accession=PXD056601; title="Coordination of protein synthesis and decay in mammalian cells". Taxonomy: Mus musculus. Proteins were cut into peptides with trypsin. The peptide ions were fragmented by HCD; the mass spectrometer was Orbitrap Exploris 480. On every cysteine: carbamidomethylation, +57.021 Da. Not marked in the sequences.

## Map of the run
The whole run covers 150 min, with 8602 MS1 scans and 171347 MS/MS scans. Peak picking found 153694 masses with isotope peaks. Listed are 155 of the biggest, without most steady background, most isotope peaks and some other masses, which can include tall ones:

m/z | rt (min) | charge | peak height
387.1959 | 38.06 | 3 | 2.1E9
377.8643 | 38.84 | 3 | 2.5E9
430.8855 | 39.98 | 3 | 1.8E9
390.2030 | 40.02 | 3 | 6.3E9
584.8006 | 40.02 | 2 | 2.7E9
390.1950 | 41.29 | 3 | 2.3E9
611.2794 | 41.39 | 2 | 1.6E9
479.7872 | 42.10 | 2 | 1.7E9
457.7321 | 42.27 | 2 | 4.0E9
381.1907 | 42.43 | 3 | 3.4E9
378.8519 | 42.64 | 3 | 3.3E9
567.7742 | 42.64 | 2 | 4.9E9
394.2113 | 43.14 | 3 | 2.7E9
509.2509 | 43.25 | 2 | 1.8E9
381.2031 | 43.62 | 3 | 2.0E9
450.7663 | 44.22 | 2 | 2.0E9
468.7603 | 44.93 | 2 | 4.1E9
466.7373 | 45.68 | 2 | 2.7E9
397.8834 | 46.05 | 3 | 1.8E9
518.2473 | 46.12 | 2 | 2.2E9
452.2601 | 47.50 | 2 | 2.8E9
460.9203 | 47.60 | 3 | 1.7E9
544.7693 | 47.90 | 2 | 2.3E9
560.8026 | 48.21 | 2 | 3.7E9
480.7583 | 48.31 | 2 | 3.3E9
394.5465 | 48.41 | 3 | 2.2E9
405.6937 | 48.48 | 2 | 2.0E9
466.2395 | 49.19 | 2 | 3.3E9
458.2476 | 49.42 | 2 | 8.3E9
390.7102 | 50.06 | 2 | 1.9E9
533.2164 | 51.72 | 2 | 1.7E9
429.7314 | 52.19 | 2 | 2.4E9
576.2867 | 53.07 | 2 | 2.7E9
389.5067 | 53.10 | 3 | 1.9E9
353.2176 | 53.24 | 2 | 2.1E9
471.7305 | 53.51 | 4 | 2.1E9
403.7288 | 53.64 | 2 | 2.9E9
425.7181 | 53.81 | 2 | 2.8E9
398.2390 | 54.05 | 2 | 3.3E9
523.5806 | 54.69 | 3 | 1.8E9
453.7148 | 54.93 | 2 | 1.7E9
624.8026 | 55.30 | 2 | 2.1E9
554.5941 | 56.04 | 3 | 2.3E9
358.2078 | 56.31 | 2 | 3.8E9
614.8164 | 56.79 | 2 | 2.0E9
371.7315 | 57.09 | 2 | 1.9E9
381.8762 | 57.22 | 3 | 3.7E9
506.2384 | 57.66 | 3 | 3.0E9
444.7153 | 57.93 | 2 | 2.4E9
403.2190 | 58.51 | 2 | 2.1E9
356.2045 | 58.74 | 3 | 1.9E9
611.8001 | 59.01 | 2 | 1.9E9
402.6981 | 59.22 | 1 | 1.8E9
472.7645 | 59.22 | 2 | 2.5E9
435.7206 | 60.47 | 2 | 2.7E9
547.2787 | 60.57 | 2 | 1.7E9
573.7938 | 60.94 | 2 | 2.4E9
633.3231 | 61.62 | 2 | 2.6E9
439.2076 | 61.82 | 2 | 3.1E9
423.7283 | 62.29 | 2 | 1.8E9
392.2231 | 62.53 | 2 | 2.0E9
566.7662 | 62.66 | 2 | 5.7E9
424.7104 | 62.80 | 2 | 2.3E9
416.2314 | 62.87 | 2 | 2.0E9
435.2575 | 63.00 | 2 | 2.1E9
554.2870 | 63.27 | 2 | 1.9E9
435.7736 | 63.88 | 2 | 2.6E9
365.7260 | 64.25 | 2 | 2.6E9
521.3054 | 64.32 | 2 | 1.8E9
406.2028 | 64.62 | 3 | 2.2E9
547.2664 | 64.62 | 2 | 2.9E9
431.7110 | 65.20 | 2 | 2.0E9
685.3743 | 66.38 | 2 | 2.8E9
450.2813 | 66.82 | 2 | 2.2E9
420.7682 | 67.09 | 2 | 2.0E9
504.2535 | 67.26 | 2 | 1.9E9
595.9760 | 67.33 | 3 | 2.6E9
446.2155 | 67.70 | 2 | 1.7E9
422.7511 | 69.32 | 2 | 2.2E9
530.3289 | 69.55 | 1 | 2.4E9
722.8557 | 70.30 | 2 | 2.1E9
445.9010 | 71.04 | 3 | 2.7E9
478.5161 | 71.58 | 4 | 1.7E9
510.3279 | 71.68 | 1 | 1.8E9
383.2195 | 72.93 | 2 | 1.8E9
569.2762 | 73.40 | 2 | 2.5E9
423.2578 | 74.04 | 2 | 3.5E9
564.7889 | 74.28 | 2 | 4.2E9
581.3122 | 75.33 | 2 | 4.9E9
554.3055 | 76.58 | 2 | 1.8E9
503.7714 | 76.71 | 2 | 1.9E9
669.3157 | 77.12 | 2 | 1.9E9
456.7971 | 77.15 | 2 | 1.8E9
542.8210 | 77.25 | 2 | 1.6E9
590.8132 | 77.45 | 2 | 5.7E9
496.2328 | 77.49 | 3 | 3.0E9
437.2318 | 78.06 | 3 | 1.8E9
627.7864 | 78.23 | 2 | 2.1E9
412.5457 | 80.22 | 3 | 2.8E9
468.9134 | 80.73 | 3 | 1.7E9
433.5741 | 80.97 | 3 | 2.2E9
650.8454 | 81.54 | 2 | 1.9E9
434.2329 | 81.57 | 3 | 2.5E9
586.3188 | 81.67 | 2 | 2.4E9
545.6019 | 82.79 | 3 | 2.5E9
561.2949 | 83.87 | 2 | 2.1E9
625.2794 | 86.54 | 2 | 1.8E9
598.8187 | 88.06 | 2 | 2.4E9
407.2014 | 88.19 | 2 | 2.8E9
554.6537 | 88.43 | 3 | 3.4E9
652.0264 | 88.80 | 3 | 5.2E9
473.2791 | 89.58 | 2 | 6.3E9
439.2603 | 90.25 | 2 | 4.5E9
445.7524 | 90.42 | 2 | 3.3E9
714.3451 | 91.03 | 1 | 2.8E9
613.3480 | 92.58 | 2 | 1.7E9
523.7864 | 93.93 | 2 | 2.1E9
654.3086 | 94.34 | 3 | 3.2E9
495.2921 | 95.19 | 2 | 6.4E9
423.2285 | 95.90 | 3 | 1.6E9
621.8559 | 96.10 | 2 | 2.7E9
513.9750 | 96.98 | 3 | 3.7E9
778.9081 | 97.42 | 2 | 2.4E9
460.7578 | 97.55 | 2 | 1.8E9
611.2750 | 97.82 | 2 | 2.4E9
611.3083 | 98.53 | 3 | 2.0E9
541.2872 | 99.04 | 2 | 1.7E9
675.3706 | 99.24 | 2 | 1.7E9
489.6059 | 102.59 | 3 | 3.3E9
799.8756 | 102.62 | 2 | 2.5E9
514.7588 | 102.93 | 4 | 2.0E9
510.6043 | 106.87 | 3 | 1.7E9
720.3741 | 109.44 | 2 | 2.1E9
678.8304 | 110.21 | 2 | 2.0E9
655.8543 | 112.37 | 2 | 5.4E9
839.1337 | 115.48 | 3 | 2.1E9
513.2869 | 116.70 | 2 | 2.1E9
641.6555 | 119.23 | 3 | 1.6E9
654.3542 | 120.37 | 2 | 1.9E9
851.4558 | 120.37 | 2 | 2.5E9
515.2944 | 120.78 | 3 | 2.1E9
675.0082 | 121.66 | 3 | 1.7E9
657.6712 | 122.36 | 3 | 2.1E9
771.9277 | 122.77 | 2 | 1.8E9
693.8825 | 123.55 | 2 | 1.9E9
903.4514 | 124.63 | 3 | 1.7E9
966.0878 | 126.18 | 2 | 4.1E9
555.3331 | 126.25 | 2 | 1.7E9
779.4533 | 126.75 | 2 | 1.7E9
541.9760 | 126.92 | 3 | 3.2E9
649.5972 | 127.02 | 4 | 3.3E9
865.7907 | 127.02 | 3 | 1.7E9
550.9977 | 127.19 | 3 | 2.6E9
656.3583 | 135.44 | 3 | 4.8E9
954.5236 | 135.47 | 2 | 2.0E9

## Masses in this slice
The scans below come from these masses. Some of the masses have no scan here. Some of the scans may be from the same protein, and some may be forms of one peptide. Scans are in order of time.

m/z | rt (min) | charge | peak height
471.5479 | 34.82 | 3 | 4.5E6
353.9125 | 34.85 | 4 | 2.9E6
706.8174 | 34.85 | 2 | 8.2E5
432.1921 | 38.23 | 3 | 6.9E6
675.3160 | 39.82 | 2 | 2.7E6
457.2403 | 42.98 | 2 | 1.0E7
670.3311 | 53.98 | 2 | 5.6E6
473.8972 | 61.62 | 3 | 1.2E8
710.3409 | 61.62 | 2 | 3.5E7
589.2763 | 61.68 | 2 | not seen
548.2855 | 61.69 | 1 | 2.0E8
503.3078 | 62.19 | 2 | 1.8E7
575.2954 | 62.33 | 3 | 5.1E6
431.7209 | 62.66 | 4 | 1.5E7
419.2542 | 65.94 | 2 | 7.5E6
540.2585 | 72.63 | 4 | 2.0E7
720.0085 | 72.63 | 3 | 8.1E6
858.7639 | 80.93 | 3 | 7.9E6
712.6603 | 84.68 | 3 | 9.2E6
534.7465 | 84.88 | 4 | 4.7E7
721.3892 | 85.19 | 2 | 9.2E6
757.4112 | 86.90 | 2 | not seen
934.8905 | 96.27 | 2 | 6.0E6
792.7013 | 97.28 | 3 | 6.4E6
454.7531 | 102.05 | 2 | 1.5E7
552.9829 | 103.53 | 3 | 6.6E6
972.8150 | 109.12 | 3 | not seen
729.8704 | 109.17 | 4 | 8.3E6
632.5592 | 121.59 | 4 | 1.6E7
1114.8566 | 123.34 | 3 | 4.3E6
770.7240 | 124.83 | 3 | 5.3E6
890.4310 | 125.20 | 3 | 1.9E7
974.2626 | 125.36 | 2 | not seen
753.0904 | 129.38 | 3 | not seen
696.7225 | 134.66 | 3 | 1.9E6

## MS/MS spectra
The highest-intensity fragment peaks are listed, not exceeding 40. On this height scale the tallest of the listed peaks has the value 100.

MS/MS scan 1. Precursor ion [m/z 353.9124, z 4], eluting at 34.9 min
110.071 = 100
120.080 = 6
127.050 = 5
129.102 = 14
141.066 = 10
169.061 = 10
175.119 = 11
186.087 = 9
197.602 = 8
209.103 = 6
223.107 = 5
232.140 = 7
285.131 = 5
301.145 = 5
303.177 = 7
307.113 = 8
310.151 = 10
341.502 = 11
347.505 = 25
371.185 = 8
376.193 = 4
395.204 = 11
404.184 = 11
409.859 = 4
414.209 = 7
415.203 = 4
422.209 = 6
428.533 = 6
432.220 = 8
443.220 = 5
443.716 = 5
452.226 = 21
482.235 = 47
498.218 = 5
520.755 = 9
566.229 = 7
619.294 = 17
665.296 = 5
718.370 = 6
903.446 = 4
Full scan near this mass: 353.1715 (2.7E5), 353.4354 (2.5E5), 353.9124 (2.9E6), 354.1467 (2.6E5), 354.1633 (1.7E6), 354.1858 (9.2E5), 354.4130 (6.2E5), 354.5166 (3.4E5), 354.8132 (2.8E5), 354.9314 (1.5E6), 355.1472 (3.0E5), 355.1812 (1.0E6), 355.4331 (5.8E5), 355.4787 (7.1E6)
Hits:
1. EGDAHGQVHSYGR: near certain, 99%
Source protein: Peroxisomal ATPase PEX1 (Pex1, Q5BL07)
Assigned peaks:
H immonium: 110.071
b2-H2O+: 169.061
y1+: 175.119
internal GQ: 186.087
internal AH: 209.103
y2+: 232.140
y5-H2O++: 301.145
y5++: 310.151
y9+++: 347.505
y10+++: 371.185
y3+: 395.204
y7-NH3++: 415.203
y12+++: 428.533
y8-H2O++: 443.220
y8-NH3++: 443.716
y8++: 452.226
y4+: 482.235
y9++: 520.755
y5+: 619.294
y6+: 718.370
y8+: 903.446

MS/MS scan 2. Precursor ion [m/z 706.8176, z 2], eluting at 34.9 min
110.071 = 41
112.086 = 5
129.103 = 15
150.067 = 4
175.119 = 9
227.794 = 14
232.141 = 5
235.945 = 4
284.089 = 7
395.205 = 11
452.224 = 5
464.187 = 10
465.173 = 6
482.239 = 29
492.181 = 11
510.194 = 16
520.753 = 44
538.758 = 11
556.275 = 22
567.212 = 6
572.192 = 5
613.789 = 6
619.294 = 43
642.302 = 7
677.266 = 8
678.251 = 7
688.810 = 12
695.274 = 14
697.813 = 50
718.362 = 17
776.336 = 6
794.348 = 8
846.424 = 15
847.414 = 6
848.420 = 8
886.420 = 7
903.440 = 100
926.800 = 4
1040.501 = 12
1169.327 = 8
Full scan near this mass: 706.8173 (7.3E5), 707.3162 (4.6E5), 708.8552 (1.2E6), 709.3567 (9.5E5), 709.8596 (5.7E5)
Same neutral mass as scan 1, in a different charge state and at about the same time. The peaks in common include scan 1's y2+, y3+, y4+, y5+, y6+, y8+, y8++ and y9++.
Hits:
1. EGDAHGQVHSYGR: near certain, 99%
Source protein: Peroxisomal ATPase PEX1 (Pex1, Q5BL07)
Assigned peaks:
H immonium: 110.071
R-NH3 immonium: 112.086
y1+: 175.119
y2+: 232.141
b3-H2O+: 284.089
y3+: 395.205
y8++: 452.224
y4+: 482.239
b5-H2O+: 492.181
b5+: 510.194
y9++: 520.753
y10++: 556.275
b6+: 567.212
y11++: 613.789
y5+: 619.294
y12++: 642.302
b7-H2O+: 677.266
b7-NH3+: 678.251
b7+: 695.274
precursor-H2O++: 697.813
y6+: 718.362
b8-H2O+: 776.336
b8+: 794.348
y7+: 846.424
y8-NH3+: 886.420
y8+: 903.440
y9+: 1040.501

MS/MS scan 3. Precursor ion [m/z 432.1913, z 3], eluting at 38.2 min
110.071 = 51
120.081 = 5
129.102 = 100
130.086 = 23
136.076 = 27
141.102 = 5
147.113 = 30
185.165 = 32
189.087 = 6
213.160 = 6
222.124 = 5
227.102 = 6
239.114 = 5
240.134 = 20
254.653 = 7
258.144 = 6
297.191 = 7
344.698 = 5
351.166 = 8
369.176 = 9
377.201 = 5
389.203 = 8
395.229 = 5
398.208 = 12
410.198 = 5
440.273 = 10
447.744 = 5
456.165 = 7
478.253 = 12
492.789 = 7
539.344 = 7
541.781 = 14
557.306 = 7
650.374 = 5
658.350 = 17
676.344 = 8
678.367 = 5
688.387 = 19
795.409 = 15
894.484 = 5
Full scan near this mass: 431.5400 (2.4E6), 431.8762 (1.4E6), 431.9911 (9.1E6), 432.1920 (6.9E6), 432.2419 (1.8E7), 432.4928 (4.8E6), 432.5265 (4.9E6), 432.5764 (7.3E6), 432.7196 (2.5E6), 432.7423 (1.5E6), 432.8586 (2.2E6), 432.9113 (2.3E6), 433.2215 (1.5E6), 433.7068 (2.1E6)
Hits:
1. HM[Oxidation]NGYGSHTFK: very likely, 90%
Source protein: Catalase (Cat, P24270)
Assigned peaks:
H immonium: 110.071
F immonium: 120.081
y1-H2O+: 129.102
y1-NH3+: 130.086
Y immonium: 136.076
y1+: 147.113
y3+: 395.229
b4+: 456.165
y6+: 676.344
Apparently also in the isolation window: VLSTVHTHSSVK, 3+, precursor 432.24. Ions: b2+ 213.160, y5+ 557.306, y6+ 658.350, y7+ 795.409, y8+ 894.484

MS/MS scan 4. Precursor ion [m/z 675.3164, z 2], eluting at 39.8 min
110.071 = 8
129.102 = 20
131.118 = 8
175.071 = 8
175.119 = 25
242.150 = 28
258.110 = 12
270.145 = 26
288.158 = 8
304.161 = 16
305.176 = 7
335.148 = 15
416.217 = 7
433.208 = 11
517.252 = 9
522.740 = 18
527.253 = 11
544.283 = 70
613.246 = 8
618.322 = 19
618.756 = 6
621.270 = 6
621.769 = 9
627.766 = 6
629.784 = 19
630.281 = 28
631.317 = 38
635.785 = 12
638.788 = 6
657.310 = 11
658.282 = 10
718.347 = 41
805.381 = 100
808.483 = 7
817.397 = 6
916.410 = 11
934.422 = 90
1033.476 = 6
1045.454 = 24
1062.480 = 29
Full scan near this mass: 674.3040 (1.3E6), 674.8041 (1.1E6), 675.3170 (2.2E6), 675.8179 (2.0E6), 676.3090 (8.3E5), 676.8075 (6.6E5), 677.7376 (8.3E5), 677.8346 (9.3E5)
Hits:
1. SSLQESSSPGQSR: near certain, 99%
Source protein: TATA element modulatory factor (Tmf1, B9EKI3)
Assigned peaks:
b2+: 175.071
y1+: 175.119
internal LQ: 242.150
internal QE: 258.110
b3-H2O+: 270.145
b3+: 288.158
b4+: 416.217
y10-H2O++: 522.740
y5+: 544.283
y6+: 631.317
y7+: 718.347
y8+: 805.381
y9-H2O+: 916.410
y9+: 934.422
y10-NH3+: 1045.454
y10+: 1062.480

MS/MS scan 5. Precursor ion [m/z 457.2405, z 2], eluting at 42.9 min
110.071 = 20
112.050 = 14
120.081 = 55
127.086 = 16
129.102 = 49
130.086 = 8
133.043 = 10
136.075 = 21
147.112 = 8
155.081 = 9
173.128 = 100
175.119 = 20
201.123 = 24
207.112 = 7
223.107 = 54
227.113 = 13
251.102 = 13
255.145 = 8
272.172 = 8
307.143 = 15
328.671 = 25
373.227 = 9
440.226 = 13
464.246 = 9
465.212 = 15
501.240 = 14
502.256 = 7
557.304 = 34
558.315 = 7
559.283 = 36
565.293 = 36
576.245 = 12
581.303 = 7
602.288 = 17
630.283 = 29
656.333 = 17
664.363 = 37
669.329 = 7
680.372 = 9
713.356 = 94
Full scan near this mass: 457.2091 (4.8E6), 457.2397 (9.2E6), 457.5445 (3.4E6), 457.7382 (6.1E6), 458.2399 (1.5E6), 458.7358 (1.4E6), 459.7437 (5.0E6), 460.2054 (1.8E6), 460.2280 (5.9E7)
Hits:
1. TVGPGETPR: near certain, 99%
Source protein: Transmembrane protein 245 (Tmem245, B1AZA5)
Assigned peaks:
a2+: 173.128
y1+: 175.119
b2+: 201.123
y2-NH3+: 255.145
y2+: 272.172
y6++: 328.671
y4+: 502.256
y5+: 559.283
y6+: 656.333
y7+: 713.356

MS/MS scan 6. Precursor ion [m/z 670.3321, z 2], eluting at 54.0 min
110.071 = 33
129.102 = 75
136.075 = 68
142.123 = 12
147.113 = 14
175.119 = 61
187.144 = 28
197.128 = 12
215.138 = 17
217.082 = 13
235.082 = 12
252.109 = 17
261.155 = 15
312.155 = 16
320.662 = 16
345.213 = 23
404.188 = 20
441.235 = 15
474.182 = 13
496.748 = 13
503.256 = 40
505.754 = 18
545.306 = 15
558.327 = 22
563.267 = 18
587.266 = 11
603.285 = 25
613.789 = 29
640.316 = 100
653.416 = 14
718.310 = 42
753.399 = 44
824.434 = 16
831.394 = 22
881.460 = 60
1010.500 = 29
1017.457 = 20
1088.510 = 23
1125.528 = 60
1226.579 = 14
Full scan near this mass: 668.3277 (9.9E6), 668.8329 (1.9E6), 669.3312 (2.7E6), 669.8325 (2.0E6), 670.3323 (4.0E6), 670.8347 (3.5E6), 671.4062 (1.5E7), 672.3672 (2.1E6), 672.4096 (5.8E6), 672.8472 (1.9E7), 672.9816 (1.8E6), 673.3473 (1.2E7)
Hits:
1. LTDEGAIHVNDR: near certain, 99%
Source protein: SEC24 homolog B, COPII coat complex component (Sec24b, Q80ZX0)
Assigned peaks:
H immonium: 110.071
y1+: 175.119
a2+: 187.144
b2-H2O+: 197.128
b2+: 215.138
internal TD: 217.082
b3-H2O+: 312.155
y3+: 404.188
y8++: 441.235
y9-H2O++: 496.748
y4+: 503.256
y9++: 505.754
y10++: 563.267
b6+: 587.266
y11++: 613.789
y5+: 640.316
y6+: 753.399
y7+: 824.434
y8+: 881.460
y9+: 1010.500
y10+: 1125.528
y11+: 1226.579

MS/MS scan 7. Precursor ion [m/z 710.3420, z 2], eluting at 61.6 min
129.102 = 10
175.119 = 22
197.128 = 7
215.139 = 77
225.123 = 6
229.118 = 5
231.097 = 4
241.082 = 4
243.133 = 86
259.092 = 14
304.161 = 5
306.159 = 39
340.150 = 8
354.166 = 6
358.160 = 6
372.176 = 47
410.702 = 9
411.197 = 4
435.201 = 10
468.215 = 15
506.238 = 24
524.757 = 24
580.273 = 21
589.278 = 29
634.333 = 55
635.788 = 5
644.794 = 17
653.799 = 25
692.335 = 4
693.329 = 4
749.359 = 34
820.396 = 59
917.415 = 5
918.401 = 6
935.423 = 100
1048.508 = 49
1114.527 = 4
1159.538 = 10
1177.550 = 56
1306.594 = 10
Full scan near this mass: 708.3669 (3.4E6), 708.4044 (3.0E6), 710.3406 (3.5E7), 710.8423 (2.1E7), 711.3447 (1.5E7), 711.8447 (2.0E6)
Hits:
1. LEELDADKAEMR: near certain, 99%
Source protein: ATP-binding cassette sub-family F member 2 (Abcf2, Q99LE6)
Assigned peaks:
y1+: 175.119
a2+: 215.139
b2-H2O+: 225.123
internal LD: 229.118
internal EE-CO: 231.097
internal EE-H2O: 241.082
b2+: 243.133
internal EE: 259.092
y2+: 306.159
internal ELD-H2O: 340.150
b3-H2O+: 354.166
internal ELD: 358.160
b3+: 372.176
y7++: 410.702
y3+: 435.201
y8++: 468.215
y4+: 506.238
y9++: 524.757
y10-H2O++: 580.273
y10++: 589.278
y5+: 634.333
y11-H2O++: 644.794
y11++: 653.799
y6+: 749.359
y7+: 820.396
y8-H2O+: 917.415
y8-NH3+: 918.401
y8+: 935.423
y9+: 1048.508
b10+: 1114.527
y10-H2O+: 1159.538
y10+: 1177.550
y11+: 1306.594

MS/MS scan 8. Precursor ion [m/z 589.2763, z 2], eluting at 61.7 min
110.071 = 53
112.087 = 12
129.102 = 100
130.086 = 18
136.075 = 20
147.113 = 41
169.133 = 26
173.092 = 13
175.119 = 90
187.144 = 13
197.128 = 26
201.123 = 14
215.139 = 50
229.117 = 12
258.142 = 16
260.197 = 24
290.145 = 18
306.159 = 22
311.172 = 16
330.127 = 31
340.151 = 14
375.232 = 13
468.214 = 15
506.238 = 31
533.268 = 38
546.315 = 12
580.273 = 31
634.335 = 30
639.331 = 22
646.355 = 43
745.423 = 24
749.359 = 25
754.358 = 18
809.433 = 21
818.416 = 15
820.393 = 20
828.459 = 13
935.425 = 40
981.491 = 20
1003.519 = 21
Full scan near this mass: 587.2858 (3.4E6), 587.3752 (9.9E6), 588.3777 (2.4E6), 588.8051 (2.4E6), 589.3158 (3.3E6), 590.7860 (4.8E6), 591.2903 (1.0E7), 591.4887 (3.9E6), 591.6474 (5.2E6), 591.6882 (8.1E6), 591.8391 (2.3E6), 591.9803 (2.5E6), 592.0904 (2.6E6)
Compared with scan 7, this peptide measures about 242.13 Da lighter. Recurring here: that scan's y1+, y2+, y4+, y5+, y6+, y7+, y8+ and y8++.
Hits:
1. ELDADKAEMR: near certain, 99%
Source protein: ATP-binding cassette sub-family F member 2 (Abcf2, Q99LE6)
Assigned peaks:
R-NH3 immonium: 112.087
y1+: 175.119
a2+: 215.139
y2+: 306.159
b3-H2O+: 340.151
y8++: 468.214
y4+: 506.238
precursor-H2O++: 580.273
y5+: 634.335
y6+: 749.359
y7+: 820.393
y8+: 935.425

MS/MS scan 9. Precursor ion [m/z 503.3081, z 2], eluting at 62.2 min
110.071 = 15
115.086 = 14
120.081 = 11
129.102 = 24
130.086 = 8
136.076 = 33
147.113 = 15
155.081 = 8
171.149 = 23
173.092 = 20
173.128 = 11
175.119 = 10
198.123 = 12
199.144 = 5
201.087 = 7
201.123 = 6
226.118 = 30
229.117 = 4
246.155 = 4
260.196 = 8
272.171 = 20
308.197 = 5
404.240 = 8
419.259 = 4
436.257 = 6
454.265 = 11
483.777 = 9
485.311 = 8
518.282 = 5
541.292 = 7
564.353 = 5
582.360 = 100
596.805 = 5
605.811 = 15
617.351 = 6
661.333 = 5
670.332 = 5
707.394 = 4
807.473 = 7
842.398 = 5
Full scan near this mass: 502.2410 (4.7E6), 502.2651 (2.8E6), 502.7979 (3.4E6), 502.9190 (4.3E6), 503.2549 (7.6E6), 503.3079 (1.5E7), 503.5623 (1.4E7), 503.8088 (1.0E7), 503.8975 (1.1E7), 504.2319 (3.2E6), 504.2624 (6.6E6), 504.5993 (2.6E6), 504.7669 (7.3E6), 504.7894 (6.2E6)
Hits:
1. VVPQPPLQK: near certain, 98%
Source protein: SEC24 homolog B, COPII coat complex component (Sec24b, Q80ZX0)
Assigned peaks:
y1-H2O+: 129.102
y1-NH3+: 130.086
y1+: 147.113
a2+: 171.149
b2+: 199.144
internal PPL: 308.197
y7++: 404.240
internal QPPL: 436.257
y4+: 485.311
y5+: 582.360
y7+: 807.473

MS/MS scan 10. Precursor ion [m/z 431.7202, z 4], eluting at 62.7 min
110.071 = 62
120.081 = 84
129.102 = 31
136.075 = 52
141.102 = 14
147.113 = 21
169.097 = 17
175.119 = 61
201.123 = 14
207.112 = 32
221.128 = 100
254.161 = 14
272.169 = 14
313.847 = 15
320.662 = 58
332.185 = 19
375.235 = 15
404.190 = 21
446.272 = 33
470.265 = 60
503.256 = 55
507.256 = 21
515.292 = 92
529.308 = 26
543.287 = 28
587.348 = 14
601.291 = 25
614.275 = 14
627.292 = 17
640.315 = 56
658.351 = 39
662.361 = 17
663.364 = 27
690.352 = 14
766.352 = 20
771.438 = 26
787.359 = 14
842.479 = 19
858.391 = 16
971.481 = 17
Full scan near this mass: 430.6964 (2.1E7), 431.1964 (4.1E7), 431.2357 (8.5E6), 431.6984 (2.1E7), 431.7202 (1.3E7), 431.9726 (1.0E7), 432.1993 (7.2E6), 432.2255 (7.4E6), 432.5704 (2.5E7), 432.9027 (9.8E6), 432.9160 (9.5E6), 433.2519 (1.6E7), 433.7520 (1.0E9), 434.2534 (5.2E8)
Against scan 6, this peptide measures about 384.20 Da heavier. Recurring here: that scan's y1+, y3+, y4+ and y5+. Moved by the same mass: that scan's b6+ to 971.481 (b9+ here).
Hits:
1. IDRLTDEGAIHVNDR: very likely, 90%
Source protein: SEC24 homolog B, COPII coat complex component (Sec24b, Q80ZX0)
Assigned peaks:
H immonium: 110.071
y1+: 175.119
a2+: 201.123
y5++: 320.662
y3+: 404.190
y4+: 503.256
y5+: 640.315
b9+: 971.481

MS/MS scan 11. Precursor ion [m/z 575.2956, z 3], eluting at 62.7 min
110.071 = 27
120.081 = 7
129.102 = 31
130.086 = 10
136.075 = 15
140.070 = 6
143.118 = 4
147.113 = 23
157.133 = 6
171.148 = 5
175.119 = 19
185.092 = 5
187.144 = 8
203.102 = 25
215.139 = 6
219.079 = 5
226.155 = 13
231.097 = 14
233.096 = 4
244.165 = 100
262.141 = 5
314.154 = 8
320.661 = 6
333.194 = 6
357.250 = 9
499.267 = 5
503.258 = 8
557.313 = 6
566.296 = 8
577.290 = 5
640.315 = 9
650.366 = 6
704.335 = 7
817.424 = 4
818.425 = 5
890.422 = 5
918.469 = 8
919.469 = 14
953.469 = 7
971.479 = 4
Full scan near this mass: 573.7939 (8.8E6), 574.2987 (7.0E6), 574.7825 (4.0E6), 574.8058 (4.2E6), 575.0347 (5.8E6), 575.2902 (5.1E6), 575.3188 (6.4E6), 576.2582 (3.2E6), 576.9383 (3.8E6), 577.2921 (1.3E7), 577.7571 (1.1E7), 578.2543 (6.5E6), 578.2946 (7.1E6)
Same neutral mass as scan 10, in a different charge state and at about the same time. Shared peaks include scan 10's b9+, y1+, y4+, y5+ and y5++.
Hits:
1. IDRLTDEGAIHVNDR: very likely, 90%
Source protein: SEC24 homolog B, COPII coat complex component (Sec24b, Q80ZX0)
Assigned peaks:
H immonium: 110.071
y1+: 175.119
y5++: 320.661
y4+: 503.258
y5+: 640.315
b9-H2O+: 953.469
b9+: 971.479

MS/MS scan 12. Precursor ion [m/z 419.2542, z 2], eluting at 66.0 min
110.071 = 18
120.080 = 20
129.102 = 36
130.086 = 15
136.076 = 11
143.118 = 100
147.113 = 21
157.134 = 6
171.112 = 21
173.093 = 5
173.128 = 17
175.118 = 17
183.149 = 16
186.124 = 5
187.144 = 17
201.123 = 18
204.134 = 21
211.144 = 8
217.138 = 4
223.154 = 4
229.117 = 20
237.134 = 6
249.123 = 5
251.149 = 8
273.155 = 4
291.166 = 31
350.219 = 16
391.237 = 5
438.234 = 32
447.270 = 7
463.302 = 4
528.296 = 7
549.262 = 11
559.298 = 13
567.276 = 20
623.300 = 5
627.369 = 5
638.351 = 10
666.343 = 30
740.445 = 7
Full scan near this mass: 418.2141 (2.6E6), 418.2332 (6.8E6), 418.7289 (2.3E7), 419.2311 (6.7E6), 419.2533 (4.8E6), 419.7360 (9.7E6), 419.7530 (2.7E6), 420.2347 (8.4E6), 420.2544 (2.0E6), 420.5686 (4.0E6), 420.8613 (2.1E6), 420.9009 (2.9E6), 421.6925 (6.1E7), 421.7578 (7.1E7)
Hits:
1. PLVHLMK: near certain, 99%
Source protein: SEC24 homolog B, COPII coat complex component (Sec24b, Q80ZX0)
Assigned peaks:
H immonium: 110.071
y1-H2O+: 129.102
y1-NH3+: 130.086
y1+: 147.113
a2+: 183.149
b2+: 211.144
y3+: 391.237
b4+: 447.270
y4+: 528.296
y5+: 627.369
y6+: 740.445

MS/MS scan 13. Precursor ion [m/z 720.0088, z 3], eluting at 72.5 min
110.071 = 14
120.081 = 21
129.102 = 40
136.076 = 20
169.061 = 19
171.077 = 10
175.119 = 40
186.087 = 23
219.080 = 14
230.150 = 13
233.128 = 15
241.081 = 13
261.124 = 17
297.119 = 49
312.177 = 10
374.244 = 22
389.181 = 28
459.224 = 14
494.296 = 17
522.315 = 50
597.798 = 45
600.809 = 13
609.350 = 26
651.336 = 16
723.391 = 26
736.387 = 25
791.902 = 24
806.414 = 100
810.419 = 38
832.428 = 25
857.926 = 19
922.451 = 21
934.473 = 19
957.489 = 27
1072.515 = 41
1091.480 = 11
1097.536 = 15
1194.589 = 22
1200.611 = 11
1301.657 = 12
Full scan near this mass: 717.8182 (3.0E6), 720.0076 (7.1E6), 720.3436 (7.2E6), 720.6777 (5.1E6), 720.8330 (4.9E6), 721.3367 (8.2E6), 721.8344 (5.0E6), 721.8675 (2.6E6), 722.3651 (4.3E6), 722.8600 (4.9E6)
Hits:
1. EGQEDQGLTKDFSNSPLHR: near certain, 99%
Source protein: Polypyrimidine tract-binding protein 3 (Ptbp3, Q8BHD7)
Assigned peaks:
H immonium: 110.071
F immonium: 120.081
b2-H2O+: 169.061
y1+: 175.119
internal GQ: 186.087
internal TK: 230.150
b3-H2O+: 297.119
y2+: 312.177
y4+: 522.315
y10++: 600.809
y5+: 609.350
y11++: 651.336
y6+: 723.391
y13++: 736.387
y14-NH3++: 791.902
y7+: 810.419
y15++: 857.926
y16++: 922.451
y8+: 957.489
y9+: 1072.515
y10+: 1200.611
y11+: 1301.657

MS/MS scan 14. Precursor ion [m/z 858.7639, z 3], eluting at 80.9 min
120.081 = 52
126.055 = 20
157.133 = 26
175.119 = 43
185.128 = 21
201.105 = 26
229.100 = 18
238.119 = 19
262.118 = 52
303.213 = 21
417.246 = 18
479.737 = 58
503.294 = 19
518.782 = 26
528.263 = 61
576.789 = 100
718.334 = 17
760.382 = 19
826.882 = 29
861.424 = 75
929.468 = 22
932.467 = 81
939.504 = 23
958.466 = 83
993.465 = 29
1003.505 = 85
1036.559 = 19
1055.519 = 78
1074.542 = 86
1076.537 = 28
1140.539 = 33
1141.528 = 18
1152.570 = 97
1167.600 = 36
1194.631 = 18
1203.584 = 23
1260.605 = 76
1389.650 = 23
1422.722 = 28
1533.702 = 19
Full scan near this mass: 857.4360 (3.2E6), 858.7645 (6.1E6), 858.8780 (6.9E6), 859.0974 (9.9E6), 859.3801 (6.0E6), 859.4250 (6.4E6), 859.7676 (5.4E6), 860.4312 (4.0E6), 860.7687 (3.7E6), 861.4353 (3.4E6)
Hits:
1. MPPAPSHPVGPVPSAPPPPEQMQTK: very likely, 90%
Source protein: SEC24 homolog B, COPII coat complex component (Sec24b, Q80ZX0)
Assigned peaks:
a2+: 201.105
b2+: 229.100
y8++: 479.737
y9++: 528.263
y10++: 576.789
b7+: 718.334
b16++: 760.382
y8+: 958.466
y9+: 1055.519
y10+: 1152.570
b12+: 1167.600
b15+: 1422.722
Apparently also in the isolation window: ALGSEGEAAATEVDLER, 2+, precursor 859.41. Ions: y1+ 175.119, b2+ 185.128, y3+ 417.246, y8+ 932.467, y9+ 1003.505, y10+ 1074.542, y11+ 1203.584, y12+ 1260.605, y13+ 1389.650, y15+ 1533.702

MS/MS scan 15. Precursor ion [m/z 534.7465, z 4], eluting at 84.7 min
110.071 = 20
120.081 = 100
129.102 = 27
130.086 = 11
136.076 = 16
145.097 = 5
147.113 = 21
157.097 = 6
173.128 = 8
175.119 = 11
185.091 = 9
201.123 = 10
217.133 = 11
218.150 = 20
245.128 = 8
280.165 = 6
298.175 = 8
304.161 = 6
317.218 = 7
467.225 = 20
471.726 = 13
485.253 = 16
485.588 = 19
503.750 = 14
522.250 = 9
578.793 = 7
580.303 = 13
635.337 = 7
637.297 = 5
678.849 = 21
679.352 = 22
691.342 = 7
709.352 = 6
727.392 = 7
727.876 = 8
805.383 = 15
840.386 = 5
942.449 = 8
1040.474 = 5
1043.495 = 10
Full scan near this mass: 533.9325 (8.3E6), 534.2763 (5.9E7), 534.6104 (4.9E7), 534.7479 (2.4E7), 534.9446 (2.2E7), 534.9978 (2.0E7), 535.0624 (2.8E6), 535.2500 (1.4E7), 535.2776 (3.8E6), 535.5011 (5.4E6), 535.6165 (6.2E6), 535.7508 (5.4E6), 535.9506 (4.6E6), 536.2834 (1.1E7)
Hits:
1. LAHEDAECEKLMELYER: very likely, 90%
Source protein: ATP-binding cassette sub-family F member 2 (Abcf2, Q99LE6)
Assigned peaks:
H immonium: 110.071
Y immonium: 136.076
y1+: 175.119
y2+: 304.161
y3+: 467.225
y4+: 580.303
b6+: 637.297
y5-H2O+: 691.342
y5+: 709.352
y6+: 840.386
Apparently also in the isolation window: FPSLLTHNENMVAK, 3+, precursor 534.28. Ions: y1+ 147.113, y2+ 218.150, b2+ 245.128, y3+ 317.218, y7+ 805.383, y8+ 942.449, y9+ 1043.495

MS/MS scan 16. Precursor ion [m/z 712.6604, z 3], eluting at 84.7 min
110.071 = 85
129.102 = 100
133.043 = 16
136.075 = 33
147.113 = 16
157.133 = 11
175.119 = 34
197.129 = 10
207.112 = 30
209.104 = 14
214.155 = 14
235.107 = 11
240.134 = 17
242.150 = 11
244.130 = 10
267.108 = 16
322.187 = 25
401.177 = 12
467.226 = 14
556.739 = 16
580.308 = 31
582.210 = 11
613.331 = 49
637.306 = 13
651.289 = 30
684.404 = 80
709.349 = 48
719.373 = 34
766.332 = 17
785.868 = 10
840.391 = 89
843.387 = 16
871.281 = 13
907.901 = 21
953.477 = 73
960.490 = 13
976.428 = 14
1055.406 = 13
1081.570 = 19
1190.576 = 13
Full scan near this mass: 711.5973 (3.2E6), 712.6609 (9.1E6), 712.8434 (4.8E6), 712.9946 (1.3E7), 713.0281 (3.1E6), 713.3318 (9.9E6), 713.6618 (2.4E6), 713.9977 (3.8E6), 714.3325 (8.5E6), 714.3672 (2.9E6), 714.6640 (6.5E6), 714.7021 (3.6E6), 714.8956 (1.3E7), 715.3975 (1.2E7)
Same neutral mass as scan 15, at another charge and at about the same time. Recurring here: scan 15's y1+, y3+, y4+, y5+ and y6+.
Hits:
1. LAHEDAECEKLMELYER: near certain, 99%
Source protein: ATP-binding cassette sub-family F member 2 (Abcf2, Q99LE6)
Assigned peaks:
H immonium: 110.071
C(cam) immonium: 133.043
Y immonium: 136.075
a2+: 157.133
y1+: 175.119
internal AH: 209.104
internal HE: 267.108
b3+: 322.187
y3+: 467.226
y4+: 580.308
y15+++: 651.289
y5+: 709.349
b7+: 766.332
y12++: 785.868
y6+: 840.391
y13++: 843.387
y14++: 907.901
y7+: 953.477
y15++: 976.428
b9+: 1055.406
y8+: 1081.570

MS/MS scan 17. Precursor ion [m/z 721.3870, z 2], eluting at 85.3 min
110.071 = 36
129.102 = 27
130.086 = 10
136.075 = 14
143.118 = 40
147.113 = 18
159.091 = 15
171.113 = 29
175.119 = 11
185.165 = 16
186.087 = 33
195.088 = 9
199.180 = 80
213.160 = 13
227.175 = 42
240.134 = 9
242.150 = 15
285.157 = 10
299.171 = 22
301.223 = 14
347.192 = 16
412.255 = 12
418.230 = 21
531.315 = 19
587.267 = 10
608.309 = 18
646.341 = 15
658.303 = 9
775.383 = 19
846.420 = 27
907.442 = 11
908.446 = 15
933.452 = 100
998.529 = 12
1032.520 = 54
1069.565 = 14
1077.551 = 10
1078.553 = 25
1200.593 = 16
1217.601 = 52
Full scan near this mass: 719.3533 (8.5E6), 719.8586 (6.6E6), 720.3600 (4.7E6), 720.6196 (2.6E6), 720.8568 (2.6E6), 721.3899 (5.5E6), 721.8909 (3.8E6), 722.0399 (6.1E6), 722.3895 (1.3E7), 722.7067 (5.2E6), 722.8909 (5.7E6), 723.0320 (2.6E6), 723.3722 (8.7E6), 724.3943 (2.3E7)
Hits:
1. ILHGLGFTPAMQ[Deamidated]R: long shot, 35%
Source protein: ATP-binding cassette sub-family F member 2 (Abcf2, Q99LE6), if the peptide is right
Assigned peaks:
H immonium: 110.071
y1+: 175.119
a2+: 199.180
b2+: 227.175
y11++: 608.309
y8+: 908.446
y10+: 1078.553

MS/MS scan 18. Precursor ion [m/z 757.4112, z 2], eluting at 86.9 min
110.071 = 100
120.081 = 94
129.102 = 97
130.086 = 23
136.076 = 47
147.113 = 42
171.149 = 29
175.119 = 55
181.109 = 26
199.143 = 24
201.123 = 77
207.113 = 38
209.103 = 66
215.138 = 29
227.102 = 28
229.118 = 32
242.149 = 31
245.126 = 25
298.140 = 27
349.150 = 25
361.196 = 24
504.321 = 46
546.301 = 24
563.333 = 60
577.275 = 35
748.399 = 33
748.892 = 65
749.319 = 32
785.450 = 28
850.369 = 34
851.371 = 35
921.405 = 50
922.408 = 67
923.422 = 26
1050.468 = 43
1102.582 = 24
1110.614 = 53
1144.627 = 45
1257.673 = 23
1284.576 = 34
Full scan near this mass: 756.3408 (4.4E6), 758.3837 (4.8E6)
Hits:
1. HANSKPFEVPFLK: very likely, 90%
Source protein: ADP-sugar pyrophosphatase (Nudt5, Q9JKX6)
Assigned peaks:
H immonium: 110.071
F immonium: 120.081
y1-H2O+: 129.102
y1-NH3+: 130.086
y1+: 147.113
a2+: 181.109
b2+: 209.103
y4+: 504.321
precursor-H2O++: 748.399
precursor-NH3++: 748.892

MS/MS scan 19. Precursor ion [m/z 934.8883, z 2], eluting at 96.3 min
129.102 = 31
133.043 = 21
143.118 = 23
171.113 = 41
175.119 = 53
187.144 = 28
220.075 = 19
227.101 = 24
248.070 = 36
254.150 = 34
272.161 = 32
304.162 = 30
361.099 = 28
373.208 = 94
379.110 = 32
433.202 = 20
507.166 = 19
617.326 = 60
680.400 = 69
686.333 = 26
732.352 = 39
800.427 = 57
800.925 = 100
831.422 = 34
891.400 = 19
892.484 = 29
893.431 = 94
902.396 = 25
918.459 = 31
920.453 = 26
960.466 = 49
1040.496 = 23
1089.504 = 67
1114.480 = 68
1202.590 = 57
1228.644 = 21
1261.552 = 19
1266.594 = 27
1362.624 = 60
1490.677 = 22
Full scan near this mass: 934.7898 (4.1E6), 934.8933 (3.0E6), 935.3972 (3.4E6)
Hits:
1. CSMQCLEEVDALEER: very likely, 90%
Source protein: Thiopurine S-methyltransferase (Tpmt, O55060)
Assigned peaks:
a1+: 133.043
y1+: 175.119
a2+: 220.075
b2+: 248.070
y2+: 304.162
b3-H2O+: 361.099
b3+: 379.110
y3+: 433.202
b4+: 507.166
y5+: 617.326
y6+: 732.352
y7+: 831.422
y8+: 960.466
y9+: 1089.504
y10+: 1202.590
y11+: 1362.624
y12+: 1490.677

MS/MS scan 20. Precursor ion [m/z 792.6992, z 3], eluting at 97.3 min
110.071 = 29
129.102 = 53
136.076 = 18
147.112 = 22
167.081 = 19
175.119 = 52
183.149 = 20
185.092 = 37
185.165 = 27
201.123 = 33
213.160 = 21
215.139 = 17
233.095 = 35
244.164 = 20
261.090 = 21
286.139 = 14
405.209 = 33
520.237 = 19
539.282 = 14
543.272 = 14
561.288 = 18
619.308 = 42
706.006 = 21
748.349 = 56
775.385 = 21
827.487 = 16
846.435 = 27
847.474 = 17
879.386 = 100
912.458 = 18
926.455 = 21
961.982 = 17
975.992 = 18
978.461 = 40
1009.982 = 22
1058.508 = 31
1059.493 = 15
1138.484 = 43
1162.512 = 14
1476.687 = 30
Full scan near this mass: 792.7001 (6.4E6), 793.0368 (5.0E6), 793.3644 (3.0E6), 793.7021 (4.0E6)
Hits:
1. EMPPSEKTPLQCVMEVDTER: near certain, 99%
Source protein: ATP-binding cassette sub-family F member 2 (Abcf2, Q99LE6)
Assigned peaks:
internal PS-H2O: 167.081
y1+: 175.119
internal PS: 185.092
a2+: 233.095
b2+: 261.090
y3+: 405.209
y4+: 520.237
internal PPSEK: 539.282
y5+: 619.308
y18+++: 706.006
y6+: 748.349
y7+: 879.386
y8+: 978.461
y17++: 1009.982
y18++: 1058.508
y9+: 1138.484
y12+: 1476.687

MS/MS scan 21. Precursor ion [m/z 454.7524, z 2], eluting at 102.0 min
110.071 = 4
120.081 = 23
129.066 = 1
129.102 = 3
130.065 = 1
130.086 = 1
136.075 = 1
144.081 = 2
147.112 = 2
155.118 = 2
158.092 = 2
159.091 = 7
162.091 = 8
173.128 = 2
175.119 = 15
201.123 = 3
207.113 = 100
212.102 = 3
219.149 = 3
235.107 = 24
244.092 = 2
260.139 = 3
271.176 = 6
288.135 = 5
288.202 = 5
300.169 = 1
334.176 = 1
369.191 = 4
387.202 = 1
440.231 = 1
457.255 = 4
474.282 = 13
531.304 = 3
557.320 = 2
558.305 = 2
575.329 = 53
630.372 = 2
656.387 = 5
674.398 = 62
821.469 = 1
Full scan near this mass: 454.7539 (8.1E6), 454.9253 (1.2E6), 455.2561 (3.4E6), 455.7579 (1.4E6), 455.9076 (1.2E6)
Hits:
1. SFVTWLR: near certain, 99%
Source protein: SEC24 homolog B, COPII coat complex component (Sec24b, Q80ZX0)
Assigned peaks:
F immonium: 120.081
y1-NH3+: 158.092
W immonium: 159.091
internal VT-CO: 173.128
y1+: 175.119
internal VT: 201.123
a2+: 207.113
b2+: 235.107
internal TW-CO: 260.139
y2-NH3+: 271.176
internal TW: 288.135
y2+: 288.202
internal WL: 300.169
b3+: 334.176
internal VTW-H2O: 369.191
internal VTW: 387.202
y3-NH3+: 457.255
y3+: 474.282
y4-H2O+: 557.320
y4-NH3+: 558.305
y4+: 575.329
y5-H2O+: 656.387
y5+: 674.398
y6+: 821.469

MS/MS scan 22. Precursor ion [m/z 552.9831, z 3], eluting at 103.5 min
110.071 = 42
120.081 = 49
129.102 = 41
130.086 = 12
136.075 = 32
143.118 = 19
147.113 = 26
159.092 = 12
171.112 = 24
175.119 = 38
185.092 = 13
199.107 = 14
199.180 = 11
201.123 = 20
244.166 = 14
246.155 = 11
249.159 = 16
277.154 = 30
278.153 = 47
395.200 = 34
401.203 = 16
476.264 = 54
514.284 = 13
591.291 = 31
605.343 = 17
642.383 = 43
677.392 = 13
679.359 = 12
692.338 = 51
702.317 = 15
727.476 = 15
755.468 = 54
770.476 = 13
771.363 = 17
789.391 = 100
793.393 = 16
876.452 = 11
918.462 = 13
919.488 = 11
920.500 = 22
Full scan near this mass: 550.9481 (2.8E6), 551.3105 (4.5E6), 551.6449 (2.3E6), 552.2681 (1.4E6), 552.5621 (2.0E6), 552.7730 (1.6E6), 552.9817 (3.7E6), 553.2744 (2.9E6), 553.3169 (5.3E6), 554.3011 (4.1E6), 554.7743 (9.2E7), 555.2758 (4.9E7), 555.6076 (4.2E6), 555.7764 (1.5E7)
Hits:
1. KLLTGELLPTDGMIR: near certain, 99%
Source protein: ATP-binding cassette sub-family F member 2 (Abcf2, Q99LE6)
Assigned peaks:
y1+: 175.119
y7++: 395.200
internal LTGE: 401.203
y4+: 476.264
y5+: 591.291
b6+: 642.383
y6+: 692.338
a7+: 727.476
b7+: 755.468
y7+: 789.391

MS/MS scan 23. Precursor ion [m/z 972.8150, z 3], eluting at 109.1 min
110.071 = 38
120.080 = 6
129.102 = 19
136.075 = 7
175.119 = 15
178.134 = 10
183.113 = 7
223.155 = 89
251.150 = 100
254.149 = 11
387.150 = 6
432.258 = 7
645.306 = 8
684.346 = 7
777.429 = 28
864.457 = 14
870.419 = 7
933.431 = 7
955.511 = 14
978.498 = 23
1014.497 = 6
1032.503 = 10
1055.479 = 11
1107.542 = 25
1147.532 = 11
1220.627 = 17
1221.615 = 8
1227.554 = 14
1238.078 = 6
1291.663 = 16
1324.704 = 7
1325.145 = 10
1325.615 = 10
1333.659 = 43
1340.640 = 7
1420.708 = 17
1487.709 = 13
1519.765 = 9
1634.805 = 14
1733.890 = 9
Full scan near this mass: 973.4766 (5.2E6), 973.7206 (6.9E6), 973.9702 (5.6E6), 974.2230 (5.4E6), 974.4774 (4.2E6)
Hits:
1. HLPSSDSMSLKVDVEALENSPGATYIR: near certain, 99%
Source protein: Signal recognition particle subunit SRP72 (Srp72, F8VQC1)
Assigned peaks:
H immonium: 110.071
Y immonium: 136.075
y1+: 175.119
a2+: 223.155
b2+: 251.150
internal PSSD: 387.150
y7+: 777.429
y8+: 864.457
y9+: 978.498
b10+: 1055.479
y10+: 1107.542
y11+: 1220.627
y12+: 1291.663
y25-NH3++: 1325.145
y25++: 1333.659
y13+: 1420.708
y14+: 1519.765
y15+: 1634.805

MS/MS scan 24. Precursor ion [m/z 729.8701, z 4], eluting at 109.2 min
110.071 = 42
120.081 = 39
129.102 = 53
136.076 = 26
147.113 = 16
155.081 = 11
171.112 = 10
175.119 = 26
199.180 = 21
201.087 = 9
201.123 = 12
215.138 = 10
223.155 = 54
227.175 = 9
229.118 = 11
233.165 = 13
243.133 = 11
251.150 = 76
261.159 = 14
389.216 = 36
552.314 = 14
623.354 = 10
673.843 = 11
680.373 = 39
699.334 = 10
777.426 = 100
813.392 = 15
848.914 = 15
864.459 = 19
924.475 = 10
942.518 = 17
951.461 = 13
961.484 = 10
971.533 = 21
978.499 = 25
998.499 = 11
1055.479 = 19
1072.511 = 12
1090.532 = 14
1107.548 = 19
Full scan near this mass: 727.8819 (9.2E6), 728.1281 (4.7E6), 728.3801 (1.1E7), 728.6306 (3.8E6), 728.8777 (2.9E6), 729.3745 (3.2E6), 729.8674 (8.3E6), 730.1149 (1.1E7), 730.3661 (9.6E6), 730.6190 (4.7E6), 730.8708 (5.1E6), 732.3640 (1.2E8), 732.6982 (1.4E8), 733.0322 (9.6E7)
Same neutral mass as scan 23, at another charge and at about the same time. The peaks in common include scan 23's b2+, b10+, y1+, y7+, y8+, y9+ and y10+.
Hits:
1. HLPSSDSMSLKVDVEALENSPGATYIR: very likely, 90%
Source protein: Signal recognition particle subunit SRP72 (Srp72, F8VQC1)
Assigned peaks:
H immonium: 110.071
Y immonium: 136.076
internal PG: 155.081
y1+: 175.119
internal EA: 201.087
internal SL: 201.123
internal LE-CO: 215.138
a2+: 223.155
internal VE: 229.118
internal LE: 243.133
b2+: 251.150
y7++: 389.216
y4+: 552.314
y5+: 623.354
y6+: 680.373
b13++: 699.334
y7+: 777.426
b15++: 813.392
b16++: 848.914
y8+: 864.459
y9+: 978.499
b10+: 1055.479
y10+: 1107.548

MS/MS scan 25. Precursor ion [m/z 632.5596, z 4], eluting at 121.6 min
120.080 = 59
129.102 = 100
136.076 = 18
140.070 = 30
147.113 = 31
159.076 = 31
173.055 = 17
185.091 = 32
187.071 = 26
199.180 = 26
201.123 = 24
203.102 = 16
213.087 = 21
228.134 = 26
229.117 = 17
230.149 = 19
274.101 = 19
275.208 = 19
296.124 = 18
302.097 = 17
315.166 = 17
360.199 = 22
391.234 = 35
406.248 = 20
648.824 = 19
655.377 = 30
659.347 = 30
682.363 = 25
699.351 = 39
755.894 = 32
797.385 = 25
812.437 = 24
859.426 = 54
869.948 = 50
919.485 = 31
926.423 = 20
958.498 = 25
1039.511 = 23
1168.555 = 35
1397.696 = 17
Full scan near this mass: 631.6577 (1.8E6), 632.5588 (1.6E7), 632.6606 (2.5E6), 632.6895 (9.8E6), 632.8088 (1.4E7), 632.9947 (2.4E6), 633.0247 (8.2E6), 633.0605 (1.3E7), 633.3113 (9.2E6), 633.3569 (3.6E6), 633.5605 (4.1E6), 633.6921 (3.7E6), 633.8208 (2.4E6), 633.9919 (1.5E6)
Hits:
1. ETTGDGEVDLLTKELEDFEMKK: near certain, 99%
Source protein: ATP-binding cassette sub-family F member 2 (Abcf2, Q99LE6)
Assigned peaks:
F immonium: 120.080
y1-H2O+: 129.102
y1+: 147.113
internal TG: 159.076
internal GD: 173.055
internal GE: 187.071
internal EV-CO: 201.123
a2+: 203.102
b2-H2O+: 213.087
internal EV: 229.117
internal TK: 230.149
internal TGD: 274.101
y2+: 275.208
internal DGE: 302.097
y3+: 406.248
y10++: 648.824
y5+: 682.363
y11++: 699.351
y12++: 755.894
y6+: 797.385
y13++: 812.437
y14++: 869.948
y15++: 919.485
y7+: 926.423
y8+: 1039.511
y9+: 1168.555
y11+: 1397.696

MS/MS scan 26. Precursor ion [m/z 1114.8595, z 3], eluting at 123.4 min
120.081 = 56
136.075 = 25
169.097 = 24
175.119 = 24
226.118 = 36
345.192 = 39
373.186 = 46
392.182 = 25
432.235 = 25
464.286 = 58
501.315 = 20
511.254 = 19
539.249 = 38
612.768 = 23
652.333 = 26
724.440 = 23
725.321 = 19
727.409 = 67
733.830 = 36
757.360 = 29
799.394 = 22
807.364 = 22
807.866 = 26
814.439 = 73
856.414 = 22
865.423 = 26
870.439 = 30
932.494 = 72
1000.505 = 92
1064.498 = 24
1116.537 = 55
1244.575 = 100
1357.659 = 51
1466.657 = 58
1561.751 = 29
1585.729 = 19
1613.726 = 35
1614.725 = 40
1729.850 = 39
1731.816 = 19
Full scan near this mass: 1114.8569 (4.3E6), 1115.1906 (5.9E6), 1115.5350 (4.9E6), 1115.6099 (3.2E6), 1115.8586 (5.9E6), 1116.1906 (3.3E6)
Hits:
1. QFRPPMGSYCLEFPAGFIEDGESPEAAALR: very likely, 90%
Source protein: ADP-sugar pyrophosphatase (Nudt5, Q9JKX6)
Assigned peaks:
F immonium: 120.081
Y immonium: 136.075
internal PA: 169.097
y1+: 175.119
internal PAG: 226.118
internal FPAG: 373.186
b3+: 432.235
y5+: 501.315
b10++: 612.768
b12-NH3++: 725.321
y7+: 727.409
b12++: 733.830
b13++: 807.364
b13++ isotope: 807.866
y8+: 814.439
y17-H2O++: 856.414
y17++: 865.423
y10+: 1000.505
b9+: 1064.498
y12+: 1244.575
y13+: 1357.659
b12+: 1466.657
y15+: 1561.751
a13+: 1585.729
b13+: 1613.726
b13+ isotope: 1614.725
y17+: 1729.850

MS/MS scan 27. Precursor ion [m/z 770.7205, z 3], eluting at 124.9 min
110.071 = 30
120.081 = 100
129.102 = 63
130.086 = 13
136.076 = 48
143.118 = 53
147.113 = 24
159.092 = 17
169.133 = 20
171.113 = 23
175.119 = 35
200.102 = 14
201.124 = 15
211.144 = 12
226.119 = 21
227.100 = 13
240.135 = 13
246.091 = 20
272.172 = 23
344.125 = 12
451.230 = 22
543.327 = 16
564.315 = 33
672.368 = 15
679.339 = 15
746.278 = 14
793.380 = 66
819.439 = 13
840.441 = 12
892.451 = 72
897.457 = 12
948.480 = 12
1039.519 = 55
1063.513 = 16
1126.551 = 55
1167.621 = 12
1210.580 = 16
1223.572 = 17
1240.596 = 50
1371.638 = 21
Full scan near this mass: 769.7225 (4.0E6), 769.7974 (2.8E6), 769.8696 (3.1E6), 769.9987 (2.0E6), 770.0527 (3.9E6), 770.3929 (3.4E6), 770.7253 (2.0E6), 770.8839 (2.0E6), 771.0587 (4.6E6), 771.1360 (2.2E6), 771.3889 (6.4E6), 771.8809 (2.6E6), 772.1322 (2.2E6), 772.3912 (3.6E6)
Hits:
1. AQAAKPCILFFDEFESIAPR: near certain, 99%
Source protein: Peroxisomal ATPase PEX1 (Pex1, Q5BL07)
Assigned peaks:
F immonium: 120.081
y1+: 175.119
b2+: 200.102
y2+: 272.172
y5+: 543.327
y6+: 672.368
y7+: 819.439
b8+: 840.441
y8+: 948.480
y9+: 1063.513
y10+: 1210.580

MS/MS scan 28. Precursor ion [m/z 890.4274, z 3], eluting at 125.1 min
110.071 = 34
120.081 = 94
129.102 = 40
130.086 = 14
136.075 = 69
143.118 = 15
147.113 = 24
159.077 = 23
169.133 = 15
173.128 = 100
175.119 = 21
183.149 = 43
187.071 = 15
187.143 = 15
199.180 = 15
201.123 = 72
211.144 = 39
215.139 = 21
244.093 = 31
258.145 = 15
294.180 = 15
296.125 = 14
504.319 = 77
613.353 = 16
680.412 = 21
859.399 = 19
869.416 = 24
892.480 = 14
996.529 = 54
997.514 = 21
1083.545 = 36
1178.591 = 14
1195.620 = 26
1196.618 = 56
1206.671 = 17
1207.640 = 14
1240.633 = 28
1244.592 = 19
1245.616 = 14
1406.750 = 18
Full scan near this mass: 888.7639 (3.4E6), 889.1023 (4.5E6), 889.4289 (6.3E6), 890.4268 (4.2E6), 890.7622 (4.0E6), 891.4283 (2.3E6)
Hits:
1. TVVDESENFFSAFLSPSDAHTIQK: toss-up, 60%
Source protein: TATA element modulatory factor (Tmf1, B9EKI3), if the peptide is right
Assigned peaks:
H immonium: 110.071
F immonium: 120.081
y1-H2O+: 129.102
y1-NH3+: 130.086
y1+: 147.113
internal SA: 159.077
a2+: 173.128
internal DA: 187.071
internal TI-CO: 187.143
b2+: 201.123
internal TI: 215.139
internal EN: 244.093
y2-NH3+: 258.145
y10+: 1083.545
y11+: 1196.618

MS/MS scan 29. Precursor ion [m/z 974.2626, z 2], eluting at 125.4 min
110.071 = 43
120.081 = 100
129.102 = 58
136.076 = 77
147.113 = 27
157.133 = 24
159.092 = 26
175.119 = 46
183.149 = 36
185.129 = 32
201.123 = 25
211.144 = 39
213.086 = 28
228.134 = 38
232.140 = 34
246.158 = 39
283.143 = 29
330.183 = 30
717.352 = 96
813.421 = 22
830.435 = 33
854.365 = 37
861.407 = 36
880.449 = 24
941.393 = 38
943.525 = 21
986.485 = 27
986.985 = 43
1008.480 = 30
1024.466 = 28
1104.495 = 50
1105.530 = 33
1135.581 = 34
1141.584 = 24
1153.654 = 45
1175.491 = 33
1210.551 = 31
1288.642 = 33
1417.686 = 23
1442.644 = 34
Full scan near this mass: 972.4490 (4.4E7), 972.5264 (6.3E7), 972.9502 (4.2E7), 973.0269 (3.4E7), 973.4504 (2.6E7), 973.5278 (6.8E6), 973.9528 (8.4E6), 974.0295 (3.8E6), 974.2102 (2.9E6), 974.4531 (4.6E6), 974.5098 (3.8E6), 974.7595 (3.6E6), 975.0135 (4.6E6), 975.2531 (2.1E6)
Hits: unassigned

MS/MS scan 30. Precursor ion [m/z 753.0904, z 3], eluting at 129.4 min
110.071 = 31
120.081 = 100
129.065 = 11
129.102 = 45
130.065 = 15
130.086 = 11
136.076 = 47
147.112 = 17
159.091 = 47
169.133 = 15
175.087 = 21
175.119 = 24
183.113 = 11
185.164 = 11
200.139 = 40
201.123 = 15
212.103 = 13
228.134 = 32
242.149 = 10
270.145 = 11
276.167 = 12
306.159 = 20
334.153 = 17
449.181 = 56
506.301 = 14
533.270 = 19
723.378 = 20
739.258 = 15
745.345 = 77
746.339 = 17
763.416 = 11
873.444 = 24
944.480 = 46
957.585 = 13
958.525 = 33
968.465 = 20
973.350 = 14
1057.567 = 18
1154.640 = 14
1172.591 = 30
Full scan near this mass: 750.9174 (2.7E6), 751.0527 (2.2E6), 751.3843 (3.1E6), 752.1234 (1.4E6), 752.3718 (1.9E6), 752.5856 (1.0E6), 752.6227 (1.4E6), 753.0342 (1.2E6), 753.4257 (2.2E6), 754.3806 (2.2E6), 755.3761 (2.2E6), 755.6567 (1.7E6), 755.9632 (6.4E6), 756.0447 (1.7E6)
Hits:
1. NILPPTPIWAPVPNLSAELSK: toss-up, 60%
Source protein: SEC24 homolog B, COPII coat complex component (Sec24b, Q80ZX0), if the peptide is right
Assigned peaks:
y1-H2O+: 129.102
y1-NH3+: 130.086
y1+: 147.112
W immonium: 159.091
a2+: 200.139
b2+: 228.134
y9+: 958.525
y11+: 1154.640

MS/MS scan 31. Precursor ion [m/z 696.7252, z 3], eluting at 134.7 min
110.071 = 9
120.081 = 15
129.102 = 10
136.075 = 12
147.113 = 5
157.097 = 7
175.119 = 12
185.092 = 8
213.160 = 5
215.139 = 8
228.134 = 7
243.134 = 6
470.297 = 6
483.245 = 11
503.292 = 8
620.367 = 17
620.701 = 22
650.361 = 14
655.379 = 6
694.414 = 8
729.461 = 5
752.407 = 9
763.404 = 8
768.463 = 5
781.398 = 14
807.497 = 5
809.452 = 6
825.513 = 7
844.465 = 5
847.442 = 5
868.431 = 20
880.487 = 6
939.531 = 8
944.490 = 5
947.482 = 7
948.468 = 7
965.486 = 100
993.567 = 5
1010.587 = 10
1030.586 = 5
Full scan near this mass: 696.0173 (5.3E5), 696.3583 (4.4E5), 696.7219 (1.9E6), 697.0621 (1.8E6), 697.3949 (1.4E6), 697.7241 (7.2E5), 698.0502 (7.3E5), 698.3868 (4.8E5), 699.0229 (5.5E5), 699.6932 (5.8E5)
Hits:
1. ELIKDLLNALPSMFINTR: very likely, 90%
Source protein: SEC24 homolog B, COPII coat complex component (Sec24b, Q80ZX0)
Assigned peaks:
F immonium: 120.081
internal PS-CO: 157.097
y1+: 175.119
internal PS: 185.092
a2+: 215.139
internal LN: 228.134
b2+: 243.134
internal LIKD: 470.297
y8++: 483.245
y4+: 503.292
y5+: 650.361
b6-H2O+: 694.414
y6+: 781.398
b7-H2O+: 807.497
b7+: 825.513
y7+: 868.431
y8-H2O+: 947.482
y8-NH3+: 948.468
y8+: 965.486
b9-NH3+: 993.567
b9+: 1010.587

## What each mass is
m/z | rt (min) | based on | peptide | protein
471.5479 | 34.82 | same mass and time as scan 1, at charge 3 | EGDAHGQVHSYGR | Pex1
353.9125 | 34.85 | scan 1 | EGDAHGQVHSYGR | Pex1
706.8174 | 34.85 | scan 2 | EGDAHGQVHSYGR | Pex1
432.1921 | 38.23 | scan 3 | HM[Oxidation]NGYGSHTFK | Cat
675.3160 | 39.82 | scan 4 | SSLQESSSPGQSR | Tmf1
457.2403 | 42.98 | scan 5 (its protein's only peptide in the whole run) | TVGPGETPR | Tmem245 (rests on one peptide)
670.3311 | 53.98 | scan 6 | LTDEGAIHVNDR | Sec24b
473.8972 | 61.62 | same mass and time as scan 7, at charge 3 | LEELDADKAEMR | Abcf2
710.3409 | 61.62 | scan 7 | LEELDADKAEMR | Abcf2
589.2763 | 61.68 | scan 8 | ELDADKAEMR | Abcf2
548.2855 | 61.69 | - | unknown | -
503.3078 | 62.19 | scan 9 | VVPQPPLQK | Sec24b
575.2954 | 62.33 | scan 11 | IDRLTDEGAIHVNDR | Sec24b
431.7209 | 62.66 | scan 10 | IDRLTDEGAIHVNDR | Sec24b
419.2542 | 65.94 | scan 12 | PLVHLMK | Sec24b
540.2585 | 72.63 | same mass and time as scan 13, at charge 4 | EGQEDQGLTKDFSNSPLHR | Ptbp3
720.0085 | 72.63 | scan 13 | EGQEDQGLTKDFSNSPLHR | Ptbp3
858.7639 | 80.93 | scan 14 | MPPAPSHPVGPVPSAPPPPEQMQTK | Sec24b
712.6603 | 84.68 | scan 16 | LAHEDAECEKLMELYER | Abcf2
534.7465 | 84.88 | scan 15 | LAHEDAECEKLMELYER | Abcf2
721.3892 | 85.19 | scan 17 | ILHGLGFTPAMQ[Deamidated]R (only a guess) | Abcf2, if the peptide is right
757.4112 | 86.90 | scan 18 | HANSKPFEVPFLK | Nudt5
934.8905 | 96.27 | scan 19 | CSMQCLEEVDALEER | Tpmt
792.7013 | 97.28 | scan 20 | EMPPSEKTPLQCVMEVDTER | Abcf2
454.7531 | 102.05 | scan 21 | SFVTWLR | Sec24b
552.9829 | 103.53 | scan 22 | KLLTGELLPTDGMIR | Abcf2
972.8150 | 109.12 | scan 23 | HLPSSDSMSLKVDVEALENSPGATYIR | Srp72
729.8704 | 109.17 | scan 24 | HLPSSDSMSLKVDVEALENSPGATYIR | Srp72
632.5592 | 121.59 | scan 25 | ETTGDGEVDLLTKELEDFEMKK | Abcf2
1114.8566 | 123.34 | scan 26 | QFRPPMGSYCLEFPAGFIEDGESPEAAALR | Nudt5
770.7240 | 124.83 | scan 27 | AQAAKPCILFFDEFESIAPR | Pex1
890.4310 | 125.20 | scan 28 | TVVDESENFFSAFLSPSDAHTIQK (uncertain) | Tmf1, if the peptide is right
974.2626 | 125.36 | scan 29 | unknown | -
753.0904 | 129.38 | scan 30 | NILPPTPIWAPVPNLSAELSK (uncertain) | Sec24b, if the peptide is right
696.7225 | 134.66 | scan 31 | ELIKDLLNALPSMFINTR | Sec24b

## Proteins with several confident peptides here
- Scans 1, 2 and 27: 2 peptides of Peroxisomal ATPase PEX1 (Pex1, Q5BL07). These scans cover residues 192-204 and 930-949 of its 1284 residues.
- Scans 6, 9, 10, 11, 12, 14, 21 and 31: 7 peptides of SEC24 homolog B, COPII coat complex component (Sec24b, Q80ZX0). These scans cover residues 315-339, 750-767, 1092-1098, 1107-1130 and 1195-1201 of its 1251 residues. Scan 30 may belong here too.
- Scans 7, 8, 15, 16, 20, 22 and 25: 6 peptides of ATP-binding cassette sub-family F member 2 (Abcf2, Q99LE6). These scans cover residues 51-72, 155-174, 184-212 and 446-460 of its 628 residues. Scan 17 may belong here too.
- Scans 18 and 26: 2 peptides of ADP-sugar pyrophosphatase (Nudt5, Q9JKX6). These scans cover residues 81-110 and 205-217 of its 218 residues.